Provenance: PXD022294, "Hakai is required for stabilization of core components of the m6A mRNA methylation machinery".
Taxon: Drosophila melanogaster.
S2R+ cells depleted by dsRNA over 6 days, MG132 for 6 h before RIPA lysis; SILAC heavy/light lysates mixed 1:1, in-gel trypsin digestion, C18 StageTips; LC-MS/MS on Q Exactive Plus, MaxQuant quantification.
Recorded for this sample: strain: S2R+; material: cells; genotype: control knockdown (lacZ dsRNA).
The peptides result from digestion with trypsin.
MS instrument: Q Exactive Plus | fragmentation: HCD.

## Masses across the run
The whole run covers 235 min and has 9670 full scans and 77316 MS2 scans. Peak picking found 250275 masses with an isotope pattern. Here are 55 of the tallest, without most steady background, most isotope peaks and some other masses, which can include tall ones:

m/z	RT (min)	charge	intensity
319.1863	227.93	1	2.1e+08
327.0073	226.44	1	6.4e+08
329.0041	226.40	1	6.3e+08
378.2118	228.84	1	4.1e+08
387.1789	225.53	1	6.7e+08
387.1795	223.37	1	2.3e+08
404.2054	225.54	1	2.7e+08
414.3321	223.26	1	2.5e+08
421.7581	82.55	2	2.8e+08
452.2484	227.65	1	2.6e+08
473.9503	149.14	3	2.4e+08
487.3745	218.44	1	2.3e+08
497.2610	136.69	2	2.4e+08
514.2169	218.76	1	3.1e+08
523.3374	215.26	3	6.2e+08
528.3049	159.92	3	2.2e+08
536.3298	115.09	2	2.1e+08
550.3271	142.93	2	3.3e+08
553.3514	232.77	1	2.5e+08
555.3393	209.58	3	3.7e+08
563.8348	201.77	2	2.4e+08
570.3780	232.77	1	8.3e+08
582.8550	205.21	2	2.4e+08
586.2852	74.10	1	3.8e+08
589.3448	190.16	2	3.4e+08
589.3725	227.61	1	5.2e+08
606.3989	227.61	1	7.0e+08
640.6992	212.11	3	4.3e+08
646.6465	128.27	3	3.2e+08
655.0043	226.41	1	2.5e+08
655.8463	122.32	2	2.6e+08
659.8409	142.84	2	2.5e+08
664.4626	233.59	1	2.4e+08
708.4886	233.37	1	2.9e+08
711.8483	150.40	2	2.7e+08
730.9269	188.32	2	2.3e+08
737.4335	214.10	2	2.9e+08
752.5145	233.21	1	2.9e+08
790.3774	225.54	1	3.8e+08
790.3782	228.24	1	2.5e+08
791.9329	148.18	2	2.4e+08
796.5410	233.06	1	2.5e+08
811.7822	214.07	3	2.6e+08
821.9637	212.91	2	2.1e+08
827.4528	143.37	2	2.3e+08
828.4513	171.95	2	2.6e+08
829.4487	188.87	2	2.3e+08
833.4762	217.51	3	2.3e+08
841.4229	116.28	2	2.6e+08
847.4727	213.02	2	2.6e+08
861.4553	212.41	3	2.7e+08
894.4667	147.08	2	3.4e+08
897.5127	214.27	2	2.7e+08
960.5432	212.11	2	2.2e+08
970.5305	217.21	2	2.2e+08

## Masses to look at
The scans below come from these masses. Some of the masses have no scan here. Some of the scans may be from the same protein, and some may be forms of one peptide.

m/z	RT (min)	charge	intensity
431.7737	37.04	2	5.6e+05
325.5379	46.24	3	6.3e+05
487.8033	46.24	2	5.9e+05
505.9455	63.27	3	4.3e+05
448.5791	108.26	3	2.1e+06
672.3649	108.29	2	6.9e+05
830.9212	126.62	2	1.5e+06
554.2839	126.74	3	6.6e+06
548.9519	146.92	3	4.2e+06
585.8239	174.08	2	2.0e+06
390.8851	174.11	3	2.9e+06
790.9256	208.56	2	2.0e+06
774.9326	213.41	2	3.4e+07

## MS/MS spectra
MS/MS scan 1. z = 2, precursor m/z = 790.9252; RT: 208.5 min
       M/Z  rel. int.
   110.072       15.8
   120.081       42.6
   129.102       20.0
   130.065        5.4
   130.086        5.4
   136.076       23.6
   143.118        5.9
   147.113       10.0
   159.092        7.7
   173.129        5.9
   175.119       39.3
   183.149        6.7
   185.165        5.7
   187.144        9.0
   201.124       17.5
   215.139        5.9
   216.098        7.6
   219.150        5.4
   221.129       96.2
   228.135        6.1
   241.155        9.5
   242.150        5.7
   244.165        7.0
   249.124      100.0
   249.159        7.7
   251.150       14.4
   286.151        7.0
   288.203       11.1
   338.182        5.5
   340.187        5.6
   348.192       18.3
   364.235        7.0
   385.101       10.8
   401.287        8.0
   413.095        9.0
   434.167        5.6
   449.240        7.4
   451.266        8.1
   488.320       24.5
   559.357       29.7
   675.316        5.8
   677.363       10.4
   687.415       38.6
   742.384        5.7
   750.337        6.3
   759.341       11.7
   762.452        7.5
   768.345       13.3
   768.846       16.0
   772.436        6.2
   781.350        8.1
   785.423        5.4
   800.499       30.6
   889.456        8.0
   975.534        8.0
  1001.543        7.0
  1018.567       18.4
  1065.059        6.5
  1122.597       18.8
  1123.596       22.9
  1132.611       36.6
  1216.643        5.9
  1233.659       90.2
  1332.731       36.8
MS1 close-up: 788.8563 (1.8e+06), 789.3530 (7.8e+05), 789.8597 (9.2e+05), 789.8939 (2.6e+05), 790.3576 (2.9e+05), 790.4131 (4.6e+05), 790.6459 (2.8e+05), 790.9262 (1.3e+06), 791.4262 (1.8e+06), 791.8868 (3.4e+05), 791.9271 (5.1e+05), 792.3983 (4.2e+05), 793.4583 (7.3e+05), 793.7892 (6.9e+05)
Best hit: TFVTNW[Dioxidation]LQASLLR
Assignment confidence: strong
From: Protein DOP1 homolog (CG15099, A1ZBE8)
Peak identities: immonium F (120.081), immonium W (159.092), internal-VT-CO (173.129), y1 (175.119), internal-VT (201.124), internal-TN (216.098), a2 (221.129), internal-LQ (242.150), b2 (249.124), y2 (288.203), b3 (348.192), y3 (401.287), internal-TNW[Dioxidation] (434.167), b4 (449.240), y4 (488.320), y5 (559.357), y6 (687.415), b6 (781.350), y7 (800.499), y8-NH3 (1001.543), y8 (1018.567), y9 (1132.611), y10-NH3 (1216.643), y10 (1233.659), y11 (1332.731)

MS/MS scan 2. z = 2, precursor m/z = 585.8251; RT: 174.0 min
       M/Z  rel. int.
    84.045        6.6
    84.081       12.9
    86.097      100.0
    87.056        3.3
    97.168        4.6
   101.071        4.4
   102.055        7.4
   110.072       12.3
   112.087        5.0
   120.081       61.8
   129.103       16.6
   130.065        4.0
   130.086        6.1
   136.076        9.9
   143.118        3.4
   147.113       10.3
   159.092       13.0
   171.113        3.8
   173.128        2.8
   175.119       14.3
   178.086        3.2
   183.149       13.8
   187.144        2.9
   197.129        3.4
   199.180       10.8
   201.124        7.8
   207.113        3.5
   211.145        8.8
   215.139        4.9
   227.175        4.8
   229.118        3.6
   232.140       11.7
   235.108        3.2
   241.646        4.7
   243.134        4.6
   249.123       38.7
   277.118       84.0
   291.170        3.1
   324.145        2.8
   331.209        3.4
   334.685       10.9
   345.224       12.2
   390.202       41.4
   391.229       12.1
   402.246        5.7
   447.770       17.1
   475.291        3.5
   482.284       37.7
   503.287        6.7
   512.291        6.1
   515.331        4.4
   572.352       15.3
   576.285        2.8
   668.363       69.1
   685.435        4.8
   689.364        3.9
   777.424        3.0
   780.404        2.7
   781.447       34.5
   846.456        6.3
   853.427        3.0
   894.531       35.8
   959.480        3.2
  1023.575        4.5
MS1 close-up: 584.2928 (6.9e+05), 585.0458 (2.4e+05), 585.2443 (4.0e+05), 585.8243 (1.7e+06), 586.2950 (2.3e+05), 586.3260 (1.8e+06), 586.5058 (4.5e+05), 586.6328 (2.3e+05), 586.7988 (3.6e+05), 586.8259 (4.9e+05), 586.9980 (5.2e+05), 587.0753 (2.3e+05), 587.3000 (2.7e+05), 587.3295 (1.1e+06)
Best hit: FELLWHLGR
Assignment confidence: very strong
From: Protein DOP1 homolog (CG15099, A1ZBE8)
Peak identities: immonium E-H2O (84.045), immonium L/I (86.097), immonium E (102.055), immonium H (110.072), immonium R-NH3 (112.087), immonium F (120.081), internal-LG-CO (143.118), immonium W (159.092), internal-LG (171.113), y1 (175.119), internal-LL-CO (199.180), internal-EL-CO (215.139), internal-LL (227.175), y2 (232.140), y4^2 (241.646), internal-EL (243.134), a2 (249.123), b2 (277.118), internal-WH (324.145), y5^2 (334.685), y3 (345.224), b3 (390.202), y6^2 (391.229), y7^2 (447.770), a4 (475.291), y4 (482.284), b4 (503.287), y8^2 (512.291), y5 (668.363), b5 (689.364), y6 (781.447), y7 (894.531), y8 (1023.575)

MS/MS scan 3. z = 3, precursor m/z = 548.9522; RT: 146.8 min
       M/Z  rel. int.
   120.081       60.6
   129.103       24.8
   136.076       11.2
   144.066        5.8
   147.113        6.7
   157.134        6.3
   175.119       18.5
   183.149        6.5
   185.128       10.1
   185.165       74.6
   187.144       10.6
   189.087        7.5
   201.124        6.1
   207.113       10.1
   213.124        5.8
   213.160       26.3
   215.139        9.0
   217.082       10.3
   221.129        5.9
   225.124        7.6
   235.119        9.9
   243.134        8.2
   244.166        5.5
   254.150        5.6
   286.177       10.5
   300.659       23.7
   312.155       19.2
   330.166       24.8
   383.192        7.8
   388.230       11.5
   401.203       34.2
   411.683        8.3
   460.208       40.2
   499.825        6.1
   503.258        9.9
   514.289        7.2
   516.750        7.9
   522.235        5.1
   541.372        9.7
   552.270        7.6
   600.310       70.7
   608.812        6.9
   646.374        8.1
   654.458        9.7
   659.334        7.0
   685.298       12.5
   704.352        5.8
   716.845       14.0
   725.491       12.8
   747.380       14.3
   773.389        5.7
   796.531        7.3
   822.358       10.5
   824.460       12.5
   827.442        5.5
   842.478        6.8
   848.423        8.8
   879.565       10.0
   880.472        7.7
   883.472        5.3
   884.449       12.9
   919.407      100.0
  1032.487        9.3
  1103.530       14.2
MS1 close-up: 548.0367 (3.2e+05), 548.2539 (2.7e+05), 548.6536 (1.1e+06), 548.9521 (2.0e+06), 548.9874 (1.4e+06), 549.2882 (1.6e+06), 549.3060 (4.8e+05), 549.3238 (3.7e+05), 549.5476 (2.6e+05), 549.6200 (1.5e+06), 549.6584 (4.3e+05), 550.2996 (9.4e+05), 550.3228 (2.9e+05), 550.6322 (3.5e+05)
Best hit: VLDTLALPHYMSER
Assignment confidence: very strong
From: Protein DOP1 homolog (CG15099, A1ZBE8)
Peak identities: immonium Y (136.076), y1 (175.119), a2 (185.165), b2 (213.160), internal-TLA (286.177), internal-LDT-H2O (312.155), internal-LDT (330.166), internal-DTLA (401.203), y6^2 (411.683), y7^2 (460.208), y8^2 (516.750), y4 (522.235), y9^2 (552.270), y10^2 (608.812), y11^2 (659.334), y5 (685.298), y12^2 (716.845), y13^2 (773.389), y6 (822.358), y7 (919.407), y8 (1032.487), y9 (1103.530)
Probable second peptide in the scan: KLVTVIAATFPDNVR/3 at m/z 548.65, with y3 (388.230), y4 (503.258), b5 (541.372), y5 (600.310), b6 (654.458), b7 (725.491), y6 (747.380), b8 (796.531), y7 (848.423)

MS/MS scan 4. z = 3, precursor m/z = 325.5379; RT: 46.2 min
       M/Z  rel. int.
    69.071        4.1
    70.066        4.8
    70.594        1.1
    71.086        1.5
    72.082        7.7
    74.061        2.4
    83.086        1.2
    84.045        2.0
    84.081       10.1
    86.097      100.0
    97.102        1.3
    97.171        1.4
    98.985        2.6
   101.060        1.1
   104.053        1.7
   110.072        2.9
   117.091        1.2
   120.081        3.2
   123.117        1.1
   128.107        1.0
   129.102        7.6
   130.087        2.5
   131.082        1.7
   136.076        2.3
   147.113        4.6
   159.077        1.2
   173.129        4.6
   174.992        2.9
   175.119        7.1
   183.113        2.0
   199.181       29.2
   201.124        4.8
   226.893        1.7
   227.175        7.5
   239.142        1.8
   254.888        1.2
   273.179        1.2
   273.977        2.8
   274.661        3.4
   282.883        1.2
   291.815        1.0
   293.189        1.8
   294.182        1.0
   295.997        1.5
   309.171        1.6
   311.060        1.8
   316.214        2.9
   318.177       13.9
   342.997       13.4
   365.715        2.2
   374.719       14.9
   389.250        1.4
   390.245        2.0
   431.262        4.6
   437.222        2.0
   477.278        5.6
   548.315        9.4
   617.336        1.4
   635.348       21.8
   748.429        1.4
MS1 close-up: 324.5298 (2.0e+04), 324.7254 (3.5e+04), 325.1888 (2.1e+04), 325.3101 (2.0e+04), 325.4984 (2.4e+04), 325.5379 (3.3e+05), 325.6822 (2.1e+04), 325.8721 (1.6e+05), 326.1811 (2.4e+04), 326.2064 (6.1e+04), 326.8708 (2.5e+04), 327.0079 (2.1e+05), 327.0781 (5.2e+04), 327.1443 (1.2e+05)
Best hit: ILLSASSKR
Assignment confidence: very strong
From: Protein DOP1 homolog (CG15099, A1ZBE8)
Peak identities: immonium K-NH3 (84.081), immonium L/I (86.097), internal-SA-CO (131.082), internal-SA (159.077), internal-LS-CO (173.129), y1 (175.119), internal-LS-H2O (183.113), a2 (199.181), internal-LS (201.124), b2 (227.175), y4^2 (239.142), y5^2 (274.661), y6-H2O^2 (309.171), y6^2 (318.177), y7-H2O^2 (365.715), y7^2 (374.719), y3 (390.245), y8^2 (431.262), y4 (477.278), y5 (548.315), y6-H2O (617.336), y6 (635.348), y7 (748.429)

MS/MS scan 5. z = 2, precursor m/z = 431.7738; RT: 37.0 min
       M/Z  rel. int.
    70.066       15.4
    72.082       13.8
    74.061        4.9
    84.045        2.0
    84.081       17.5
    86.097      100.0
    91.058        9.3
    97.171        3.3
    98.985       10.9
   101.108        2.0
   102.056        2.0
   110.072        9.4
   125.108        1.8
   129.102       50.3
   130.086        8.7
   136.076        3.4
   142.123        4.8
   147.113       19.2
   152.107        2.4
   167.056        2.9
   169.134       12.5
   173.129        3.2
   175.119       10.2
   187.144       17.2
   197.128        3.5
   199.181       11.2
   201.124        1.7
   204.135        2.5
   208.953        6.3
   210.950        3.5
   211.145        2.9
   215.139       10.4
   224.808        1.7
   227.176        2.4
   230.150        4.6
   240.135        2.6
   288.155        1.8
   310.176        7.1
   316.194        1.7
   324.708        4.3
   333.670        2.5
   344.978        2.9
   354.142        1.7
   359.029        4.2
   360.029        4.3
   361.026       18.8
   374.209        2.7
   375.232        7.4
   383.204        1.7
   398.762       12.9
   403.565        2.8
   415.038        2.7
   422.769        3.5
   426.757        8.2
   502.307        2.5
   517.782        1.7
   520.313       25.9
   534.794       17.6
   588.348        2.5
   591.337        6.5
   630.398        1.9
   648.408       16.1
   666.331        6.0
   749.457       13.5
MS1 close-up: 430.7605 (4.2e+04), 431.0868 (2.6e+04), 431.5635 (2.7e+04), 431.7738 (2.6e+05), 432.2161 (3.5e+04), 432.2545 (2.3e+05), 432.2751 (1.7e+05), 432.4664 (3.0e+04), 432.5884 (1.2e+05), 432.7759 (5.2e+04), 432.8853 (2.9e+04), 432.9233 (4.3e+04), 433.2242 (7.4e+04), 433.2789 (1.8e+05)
Best hit: LTKPLYK
Assignment confidence: very strong
From: Protein DOP1 homolog (CG15099, A1ZBE8)
Peak identities: immonium P (70.066), immonium T (74.061), immonium K-NH3 (84.081), immonium L/I (86.097), immonium K (101.108), y1-H2O (129.102), y1-NH3 (130.086), immonium Y (136.076), y1 (147.113), a2 (187.144), b2-H2O (197.128), internal-PL (211.145), b2 (215.139), internal-TK (230.150), y2 (310.176), y5-NH3^2 (316.194), y5^2 (324.708), internal-PLY (374.209), y6^2 (375.232), parent-H2O^2 (422.769), y4 (520.313), y5 (648.408), y6 (749.457)

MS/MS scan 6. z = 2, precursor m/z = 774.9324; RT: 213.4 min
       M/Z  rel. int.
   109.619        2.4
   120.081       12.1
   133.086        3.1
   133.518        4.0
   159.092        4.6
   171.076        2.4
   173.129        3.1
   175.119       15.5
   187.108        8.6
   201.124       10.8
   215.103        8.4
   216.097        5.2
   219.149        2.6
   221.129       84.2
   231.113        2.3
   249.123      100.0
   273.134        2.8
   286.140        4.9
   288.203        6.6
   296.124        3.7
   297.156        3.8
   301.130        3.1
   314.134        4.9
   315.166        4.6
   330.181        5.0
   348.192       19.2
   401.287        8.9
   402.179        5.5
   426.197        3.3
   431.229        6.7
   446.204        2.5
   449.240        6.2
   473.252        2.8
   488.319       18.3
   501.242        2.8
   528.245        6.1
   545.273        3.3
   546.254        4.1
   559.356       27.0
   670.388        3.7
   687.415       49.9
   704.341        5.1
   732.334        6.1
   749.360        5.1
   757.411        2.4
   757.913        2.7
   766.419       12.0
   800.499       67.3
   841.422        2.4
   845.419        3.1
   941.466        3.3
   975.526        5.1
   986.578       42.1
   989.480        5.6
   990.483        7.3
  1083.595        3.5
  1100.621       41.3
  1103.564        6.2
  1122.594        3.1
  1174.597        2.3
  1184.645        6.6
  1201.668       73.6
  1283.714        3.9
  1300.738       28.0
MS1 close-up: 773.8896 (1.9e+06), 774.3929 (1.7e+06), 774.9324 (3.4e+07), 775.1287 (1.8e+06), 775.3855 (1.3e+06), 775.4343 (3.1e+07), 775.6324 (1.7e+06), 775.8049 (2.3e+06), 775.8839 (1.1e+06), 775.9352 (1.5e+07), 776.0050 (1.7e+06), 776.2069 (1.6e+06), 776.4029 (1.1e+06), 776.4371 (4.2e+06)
Against scan 1, this peptide measures about 31.99 Da lighter. Recurring here: that scan's b4, y1, y2, y3, y4, y5, y6 and y7. Moved by the same mass: scan 1's b6 to 749.360, y8 to 986.578, y9 to 1100.621, y10 to 1201.668, y11 to 1300.738.
Best hit: TFVTNWLQASLLR
Assignment confidence: very strong
From: Protein DOP1 homolog (CG15099, A1ZBE8)
Peak identities: immonium F (120.081), immonium W (159.092), internal-VT-CO (173.129), y1 (175.119), internal-VT (201.124), internal-TN (216.097), a2 (221.129), b2-H2O (231.113), b2 (249.123), internal-NW-CO (273.134), y2 (288.203), internal-VTN-H2O (297.156), internal-NW (301.130), internal-VTN (315.166), b3-H2O (330.181), b3 (348.192), y3 (401.287), internal-TNW (402.179), b4-H2O (431.229), b4 (449.240), y4 (488.319), internal-VTNW (501.242), b5-H2O (545.273), b5-NH3 (546.254), y5 (559.356), y6-NH3 (670.388), y6 (687.415), b6-NH3 (732.334), b6 (749.360), parent-NH3^2 (766.419), y7 (800.499), b7-NH3 (845.419), y8 (986.578), y9-NH3 (1083.595), y9 (1100.621), y10-NH3 (1184.645), y10 (1201.668), y11-NH3 (1283.714), y11 (1300.738)

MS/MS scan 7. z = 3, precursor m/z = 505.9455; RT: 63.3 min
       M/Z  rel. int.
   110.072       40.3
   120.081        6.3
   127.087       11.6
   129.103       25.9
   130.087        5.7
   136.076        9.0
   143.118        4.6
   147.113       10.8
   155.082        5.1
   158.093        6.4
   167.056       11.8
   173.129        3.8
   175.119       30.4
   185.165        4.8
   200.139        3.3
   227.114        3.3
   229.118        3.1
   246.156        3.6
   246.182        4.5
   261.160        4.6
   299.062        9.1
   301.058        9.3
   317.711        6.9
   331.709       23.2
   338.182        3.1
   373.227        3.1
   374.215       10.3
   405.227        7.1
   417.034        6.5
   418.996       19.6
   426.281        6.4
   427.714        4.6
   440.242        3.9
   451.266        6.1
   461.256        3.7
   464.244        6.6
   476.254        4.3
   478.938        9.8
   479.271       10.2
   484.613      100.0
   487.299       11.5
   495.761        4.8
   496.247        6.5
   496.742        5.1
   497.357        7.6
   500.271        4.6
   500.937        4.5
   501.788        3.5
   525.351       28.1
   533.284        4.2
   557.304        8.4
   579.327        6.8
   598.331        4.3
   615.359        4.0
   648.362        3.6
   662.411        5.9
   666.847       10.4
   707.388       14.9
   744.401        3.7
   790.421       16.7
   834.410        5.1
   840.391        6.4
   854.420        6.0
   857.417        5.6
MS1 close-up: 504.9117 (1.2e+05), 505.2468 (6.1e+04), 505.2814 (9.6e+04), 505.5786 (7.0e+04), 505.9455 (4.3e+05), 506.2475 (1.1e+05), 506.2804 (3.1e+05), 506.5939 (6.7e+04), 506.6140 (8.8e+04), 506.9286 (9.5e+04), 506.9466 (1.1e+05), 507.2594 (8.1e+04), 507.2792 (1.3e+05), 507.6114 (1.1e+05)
Best hit: RVGIVHM[Oxidation]QQLYR
Assignment confidence: very strong
From: Protein DOP1 homolog (CG15099, A1ZBE8)
Peak identities: immonium H (110.072), b2-NH3^2 (120.081), immonium Y (136.076), y1-NH3 (158.093), y1 (175.119), b6^2 (331.709), y2 (338.182), b7^2 (405.227), b4 (426.281), y6^2 (427.714), y3 (451.266), y7-CH4SO^2 (464.244), parent-CH4SO^3 (484.613), y7^2 (496.247), a5 (497.357), parent-NH3^3 (500.271), b5 (525.351), b9^2 (533.284), y4 (579.327), b6 (662.411), y5 (707.388), y6-CH4SO (790.421), y6 (854.420)

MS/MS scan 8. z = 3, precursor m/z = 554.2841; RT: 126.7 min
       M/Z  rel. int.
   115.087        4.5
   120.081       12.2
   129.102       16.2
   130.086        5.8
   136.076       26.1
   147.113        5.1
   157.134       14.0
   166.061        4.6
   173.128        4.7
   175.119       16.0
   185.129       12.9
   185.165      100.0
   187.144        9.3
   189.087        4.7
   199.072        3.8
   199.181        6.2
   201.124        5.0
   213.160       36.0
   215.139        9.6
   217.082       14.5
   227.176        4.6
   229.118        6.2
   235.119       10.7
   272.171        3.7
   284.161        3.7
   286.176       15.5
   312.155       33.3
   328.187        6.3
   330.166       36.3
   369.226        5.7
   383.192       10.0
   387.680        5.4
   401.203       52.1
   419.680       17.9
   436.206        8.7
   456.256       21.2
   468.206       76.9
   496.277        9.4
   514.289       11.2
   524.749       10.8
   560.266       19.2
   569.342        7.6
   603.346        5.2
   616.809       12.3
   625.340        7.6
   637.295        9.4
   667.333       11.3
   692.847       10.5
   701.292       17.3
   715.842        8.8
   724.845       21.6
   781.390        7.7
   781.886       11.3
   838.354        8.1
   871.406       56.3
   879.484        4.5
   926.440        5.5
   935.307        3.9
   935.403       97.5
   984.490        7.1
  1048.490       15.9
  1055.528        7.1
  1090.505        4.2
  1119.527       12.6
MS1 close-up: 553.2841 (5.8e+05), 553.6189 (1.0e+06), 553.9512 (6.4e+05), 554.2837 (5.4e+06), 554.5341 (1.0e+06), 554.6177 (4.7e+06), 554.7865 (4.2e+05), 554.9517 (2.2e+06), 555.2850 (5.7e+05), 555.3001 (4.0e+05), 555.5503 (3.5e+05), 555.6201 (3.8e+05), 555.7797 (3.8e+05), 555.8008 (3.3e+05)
Against scan 3, the neutral mass is about 16.00 Da heavier. Shared peaks include that scan's b2 and y1. Moved by the same mass, divided by the ion's charge: scan 3's y5 to 701.292, y6 to 838.354, y6^2 to 419.680, y7 to 935.403, y7^2 to 468.206.
Best hit: VLDTLALPHYM[Oxidation]SER
Assignment confidence: very strong
From: Protein DOP1 homolog (CG15099, A1ZBE8)
Peak identities: immonium Y (136.076), internal-LA-CO (157.134), y1 (175.119), internal-LA (185.129), a2 (185.165), internal-TL-CO (187.144), internal-DT-CO (189.087), internal-DT-H2O (199.072), internal-LD-CO (201.124), b2 (213.160), internal-TL (215.139), internal-DT (217.082), internal-LD (229.118), internal-PH (235.119), internal-TLA (286.176), internal-LDT-H2O (312.155), b3 (328.187), internal-LDT (330.166), y6-CH4SO^2 (387.680), internal-DTLA (401.203), y6^2 (419.680), y7-CH4SO^2 (436.206), y7^2 (468.206), y8^2 (524.749), y9^2 (560.266), y10^2 (616.809), y5-CH4SO (637.295), y11^2 (667.333), y12-CH4SO^2 (692.847), y5 (701.292), y12-H2O^2 (715.842), y12^2 (724.845), y13^2 (781.390), y13^2 isotope (781.886), y6 (838.354), y7-CH4SO (871.406), y7 (935.403), y8-CH4SO (984.490), y8 (1048.490), y9-CH4SO (1055.528), y9 (1119.527)

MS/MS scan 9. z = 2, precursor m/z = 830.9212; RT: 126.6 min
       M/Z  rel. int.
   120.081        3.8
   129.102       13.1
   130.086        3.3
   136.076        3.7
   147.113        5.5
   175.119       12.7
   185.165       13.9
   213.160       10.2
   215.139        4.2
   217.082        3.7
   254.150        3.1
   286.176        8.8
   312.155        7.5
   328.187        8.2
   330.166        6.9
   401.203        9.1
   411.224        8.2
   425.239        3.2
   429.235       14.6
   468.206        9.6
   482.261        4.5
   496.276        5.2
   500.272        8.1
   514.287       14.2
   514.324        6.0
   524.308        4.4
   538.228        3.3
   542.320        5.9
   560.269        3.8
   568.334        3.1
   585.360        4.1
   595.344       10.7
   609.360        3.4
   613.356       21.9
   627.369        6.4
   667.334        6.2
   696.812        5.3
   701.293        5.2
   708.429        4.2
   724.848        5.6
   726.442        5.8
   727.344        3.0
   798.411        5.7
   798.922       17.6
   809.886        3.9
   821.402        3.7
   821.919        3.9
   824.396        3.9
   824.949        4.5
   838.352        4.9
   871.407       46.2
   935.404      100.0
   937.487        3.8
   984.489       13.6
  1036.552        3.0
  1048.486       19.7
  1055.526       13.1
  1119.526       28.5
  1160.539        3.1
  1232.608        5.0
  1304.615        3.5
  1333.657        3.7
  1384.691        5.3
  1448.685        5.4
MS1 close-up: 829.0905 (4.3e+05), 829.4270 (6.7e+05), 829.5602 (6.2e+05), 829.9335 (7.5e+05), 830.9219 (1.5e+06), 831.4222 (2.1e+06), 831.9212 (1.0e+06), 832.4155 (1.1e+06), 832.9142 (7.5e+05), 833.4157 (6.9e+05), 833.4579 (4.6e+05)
The same neutral mass as scan 8, at another charge and at about the same time. The peaks in common include scan 8's y6, y7, y7^2, y8, y9, y9^2, y11^2 and y12^2.
Best hit: VLDTLALPHYM[Oxidation]SER
Assignment confidence: very strong
From: Protein DOP1 homolog (CG15099, A1ZBE8)
Peak identities: immonium Y (136.076), y1 (175.119), a2 (185.165), b2 (213.160), internal-TL (215.139), internal-DT (217.082), internal-TLA (286.176), internal-LDT-H2O (312.155), b3 (328.187), internal-LDT (330.166), internal-DTLA (401.203), b4-H2O (411.224), b4 (429.235), y7^2 (468.206), a5 (514.324), b5-H2O (524.308), y4 (538.228), b5 (542.320), y9^2 (560.269), a6 (585.360), b6-H2O (595.344), b6 (613.356), y11^2 (667.334), y5 (701.293), b7-H2O (708.429), y12^2 (724.848), b7 (726.442), parent-CH4SO^2 (798.922), parent-H2O^2 (821.919), y6 (838.352), y7-CH4SO (871.407), y7 (935.404), y8-CH4SO (984.489), y8 (1048.486), y9-CH4SO (1055.526), y9 (1119.526), y10 (1232.608), y11 (1333.657), y12-CH4SO (1384.691), y12 (1448.685)

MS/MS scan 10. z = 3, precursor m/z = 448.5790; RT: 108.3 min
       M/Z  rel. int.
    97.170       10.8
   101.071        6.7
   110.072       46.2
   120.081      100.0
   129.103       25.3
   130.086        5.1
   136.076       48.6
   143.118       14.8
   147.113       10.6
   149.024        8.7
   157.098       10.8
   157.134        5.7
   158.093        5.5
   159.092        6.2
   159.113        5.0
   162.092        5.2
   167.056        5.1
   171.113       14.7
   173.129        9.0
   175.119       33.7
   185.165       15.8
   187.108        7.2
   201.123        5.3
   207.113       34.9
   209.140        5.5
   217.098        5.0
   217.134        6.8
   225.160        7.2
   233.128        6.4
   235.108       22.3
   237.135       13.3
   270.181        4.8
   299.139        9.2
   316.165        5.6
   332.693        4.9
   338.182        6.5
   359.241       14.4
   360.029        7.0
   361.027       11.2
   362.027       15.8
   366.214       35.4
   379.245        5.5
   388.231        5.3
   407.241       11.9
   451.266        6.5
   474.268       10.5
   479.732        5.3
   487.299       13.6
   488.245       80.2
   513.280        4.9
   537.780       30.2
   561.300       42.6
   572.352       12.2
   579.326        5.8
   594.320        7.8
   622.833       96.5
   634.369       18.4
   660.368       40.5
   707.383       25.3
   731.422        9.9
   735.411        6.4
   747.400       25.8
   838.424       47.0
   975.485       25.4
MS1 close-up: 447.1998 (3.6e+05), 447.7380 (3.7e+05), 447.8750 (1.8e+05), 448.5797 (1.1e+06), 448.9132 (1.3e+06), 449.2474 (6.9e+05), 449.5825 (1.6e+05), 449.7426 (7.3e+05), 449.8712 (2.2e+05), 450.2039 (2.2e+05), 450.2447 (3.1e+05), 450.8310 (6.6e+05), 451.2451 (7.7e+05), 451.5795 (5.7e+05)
Compared with scan 7, this peptide measures about 172.10 Da lighter. The peaks in common include scan 7's y1, y2, y3, y4 and y5.
Best hit: VGIVHMQQLYR
Assignment confidence: very strong
From: Protein DOP1 homolog (CG15099, A1ZBE8)
Peak identities: immonium Q (101.071), immonium H (110.072), a2 (129.103), immonium Y (136.076), internal-GI-CO (143.118), b2 (157.098), y1-NH3 (158.093), internal-GI (171.113), y1 (175.119), internal-VH-CO (209.140), internal-VH (237.135), b3 (270.181), y2 (338.182), internal-GIVH (407.241), y3 (451.266), y7-NH3^2 (479.732), y7^2 (488.245), y8^2 (537.780), y4 (579.326), y9^2 (594.320), y10^2 (622.833), y5 (707.383), b7-H2O (747.400), y6 (838.424), y7 (975.485)
Probable second peptide in the scan: FSVSDIAR/2 at m/z 447.74, with b2 (235.108), y3 (359.241), y4 (474.268), y5 (561.300), y6 (660.368)

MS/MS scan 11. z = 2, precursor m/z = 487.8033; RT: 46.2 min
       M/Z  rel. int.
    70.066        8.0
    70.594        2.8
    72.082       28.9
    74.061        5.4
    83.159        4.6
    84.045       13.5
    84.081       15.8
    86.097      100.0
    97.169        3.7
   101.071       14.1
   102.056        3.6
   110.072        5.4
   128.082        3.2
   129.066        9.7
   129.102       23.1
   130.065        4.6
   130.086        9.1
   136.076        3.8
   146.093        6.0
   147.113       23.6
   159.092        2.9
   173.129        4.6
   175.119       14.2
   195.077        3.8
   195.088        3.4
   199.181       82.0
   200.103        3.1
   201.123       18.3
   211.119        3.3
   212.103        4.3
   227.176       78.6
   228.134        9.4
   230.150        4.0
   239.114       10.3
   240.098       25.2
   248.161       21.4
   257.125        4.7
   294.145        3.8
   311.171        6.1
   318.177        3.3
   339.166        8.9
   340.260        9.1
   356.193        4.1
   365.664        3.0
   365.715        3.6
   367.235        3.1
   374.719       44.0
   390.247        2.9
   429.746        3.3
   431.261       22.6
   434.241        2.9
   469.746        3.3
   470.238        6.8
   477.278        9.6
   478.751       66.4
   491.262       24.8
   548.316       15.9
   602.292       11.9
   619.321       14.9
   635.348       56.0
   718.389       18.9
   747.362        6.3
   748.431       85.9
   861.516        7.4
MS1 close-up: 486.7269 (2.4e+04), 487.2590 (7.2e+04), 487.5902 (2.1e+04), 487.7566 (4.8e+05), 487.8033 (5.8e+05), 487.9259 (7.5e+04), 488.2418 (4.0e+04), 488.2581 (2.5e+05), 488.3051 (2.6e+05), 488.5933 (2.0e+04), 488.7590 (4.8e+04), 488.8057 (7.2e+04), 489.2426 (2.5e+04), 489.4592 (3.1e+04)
The same neutral mass as scan 4, in a different charge state and at about the same time. Recurring here: that scan's y3, y4, y5, y6, y6^2, y7, y7^2 and y8^2.
Best hit: ILLSASSKR
Assignment confidence: very strong
From: Protein DOP1 homolog (CG15099, A1ZBE8)
Peak identities: immonium K-NH3 (84.081), immonium L/I (86.097), internal-LS-CO (173.129), y1 (175.119), a2 (199.181), internal-LS (201.123), b2 (227.176), y6^2 (318.177), b3 (340.260), y7-H2O^2 (365.715), y7^2 (374.719), y3 (390.247), y8^2 (431.261), y4 (477.278), y5 (548.316), y6 (635.348), y7 (748.431), y8 (861.516)
Probable second peptide in the scan: QQVQGWTK/2 at m/z 487.76, with y1 (147.113), y2 (248.161), b2 (257.125), b3 (356.193), y3 (434.241), y4 (491.262), y5 (619.321), y6 (718.389)

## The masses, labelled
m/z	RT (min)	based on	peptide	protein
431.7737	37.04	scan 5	LTKPLYK	CG15099
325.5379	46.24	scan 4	ILLSASSKR	CG15099
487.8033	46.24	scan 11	ILLSASSKR	CG15099
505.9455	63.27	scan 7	RVGIVHM[Oxidation]QQLYR	CG15099
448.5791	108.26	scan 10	VGIVHMQQLYR	CG15099
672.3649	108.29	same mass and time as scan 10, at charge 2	VGIVHMQQLYR	CG15099
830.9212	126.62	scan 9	VLDTLALPHYM[Oxidation]SER	CG15099
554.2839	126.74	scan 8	VLDTLALPHYM[Oxidation]SER	CG15099
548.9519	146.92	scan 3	VLDTLALPHYMSER	CG15099
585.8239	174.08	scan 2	FELLWHLGR	CG15099
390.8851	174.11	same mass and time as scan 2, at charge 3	FELLWHLGR	CG15099
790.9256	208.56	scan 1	TFVTNW[Dioxidation]LQASLLR	CG15099
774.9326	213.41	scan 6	TFVTNWLQASLLR	CG15099

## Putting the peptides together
- Scans 1, 2, 3, 4, 5, 6, 7, 8, 9, 10 and 11: 7 peptides of Protein DOP1 homolog (CG15099, A1ZBE8). These scans cover residues 1053-1061, 1076-1102 and 1108-1134 of its 2599 residues.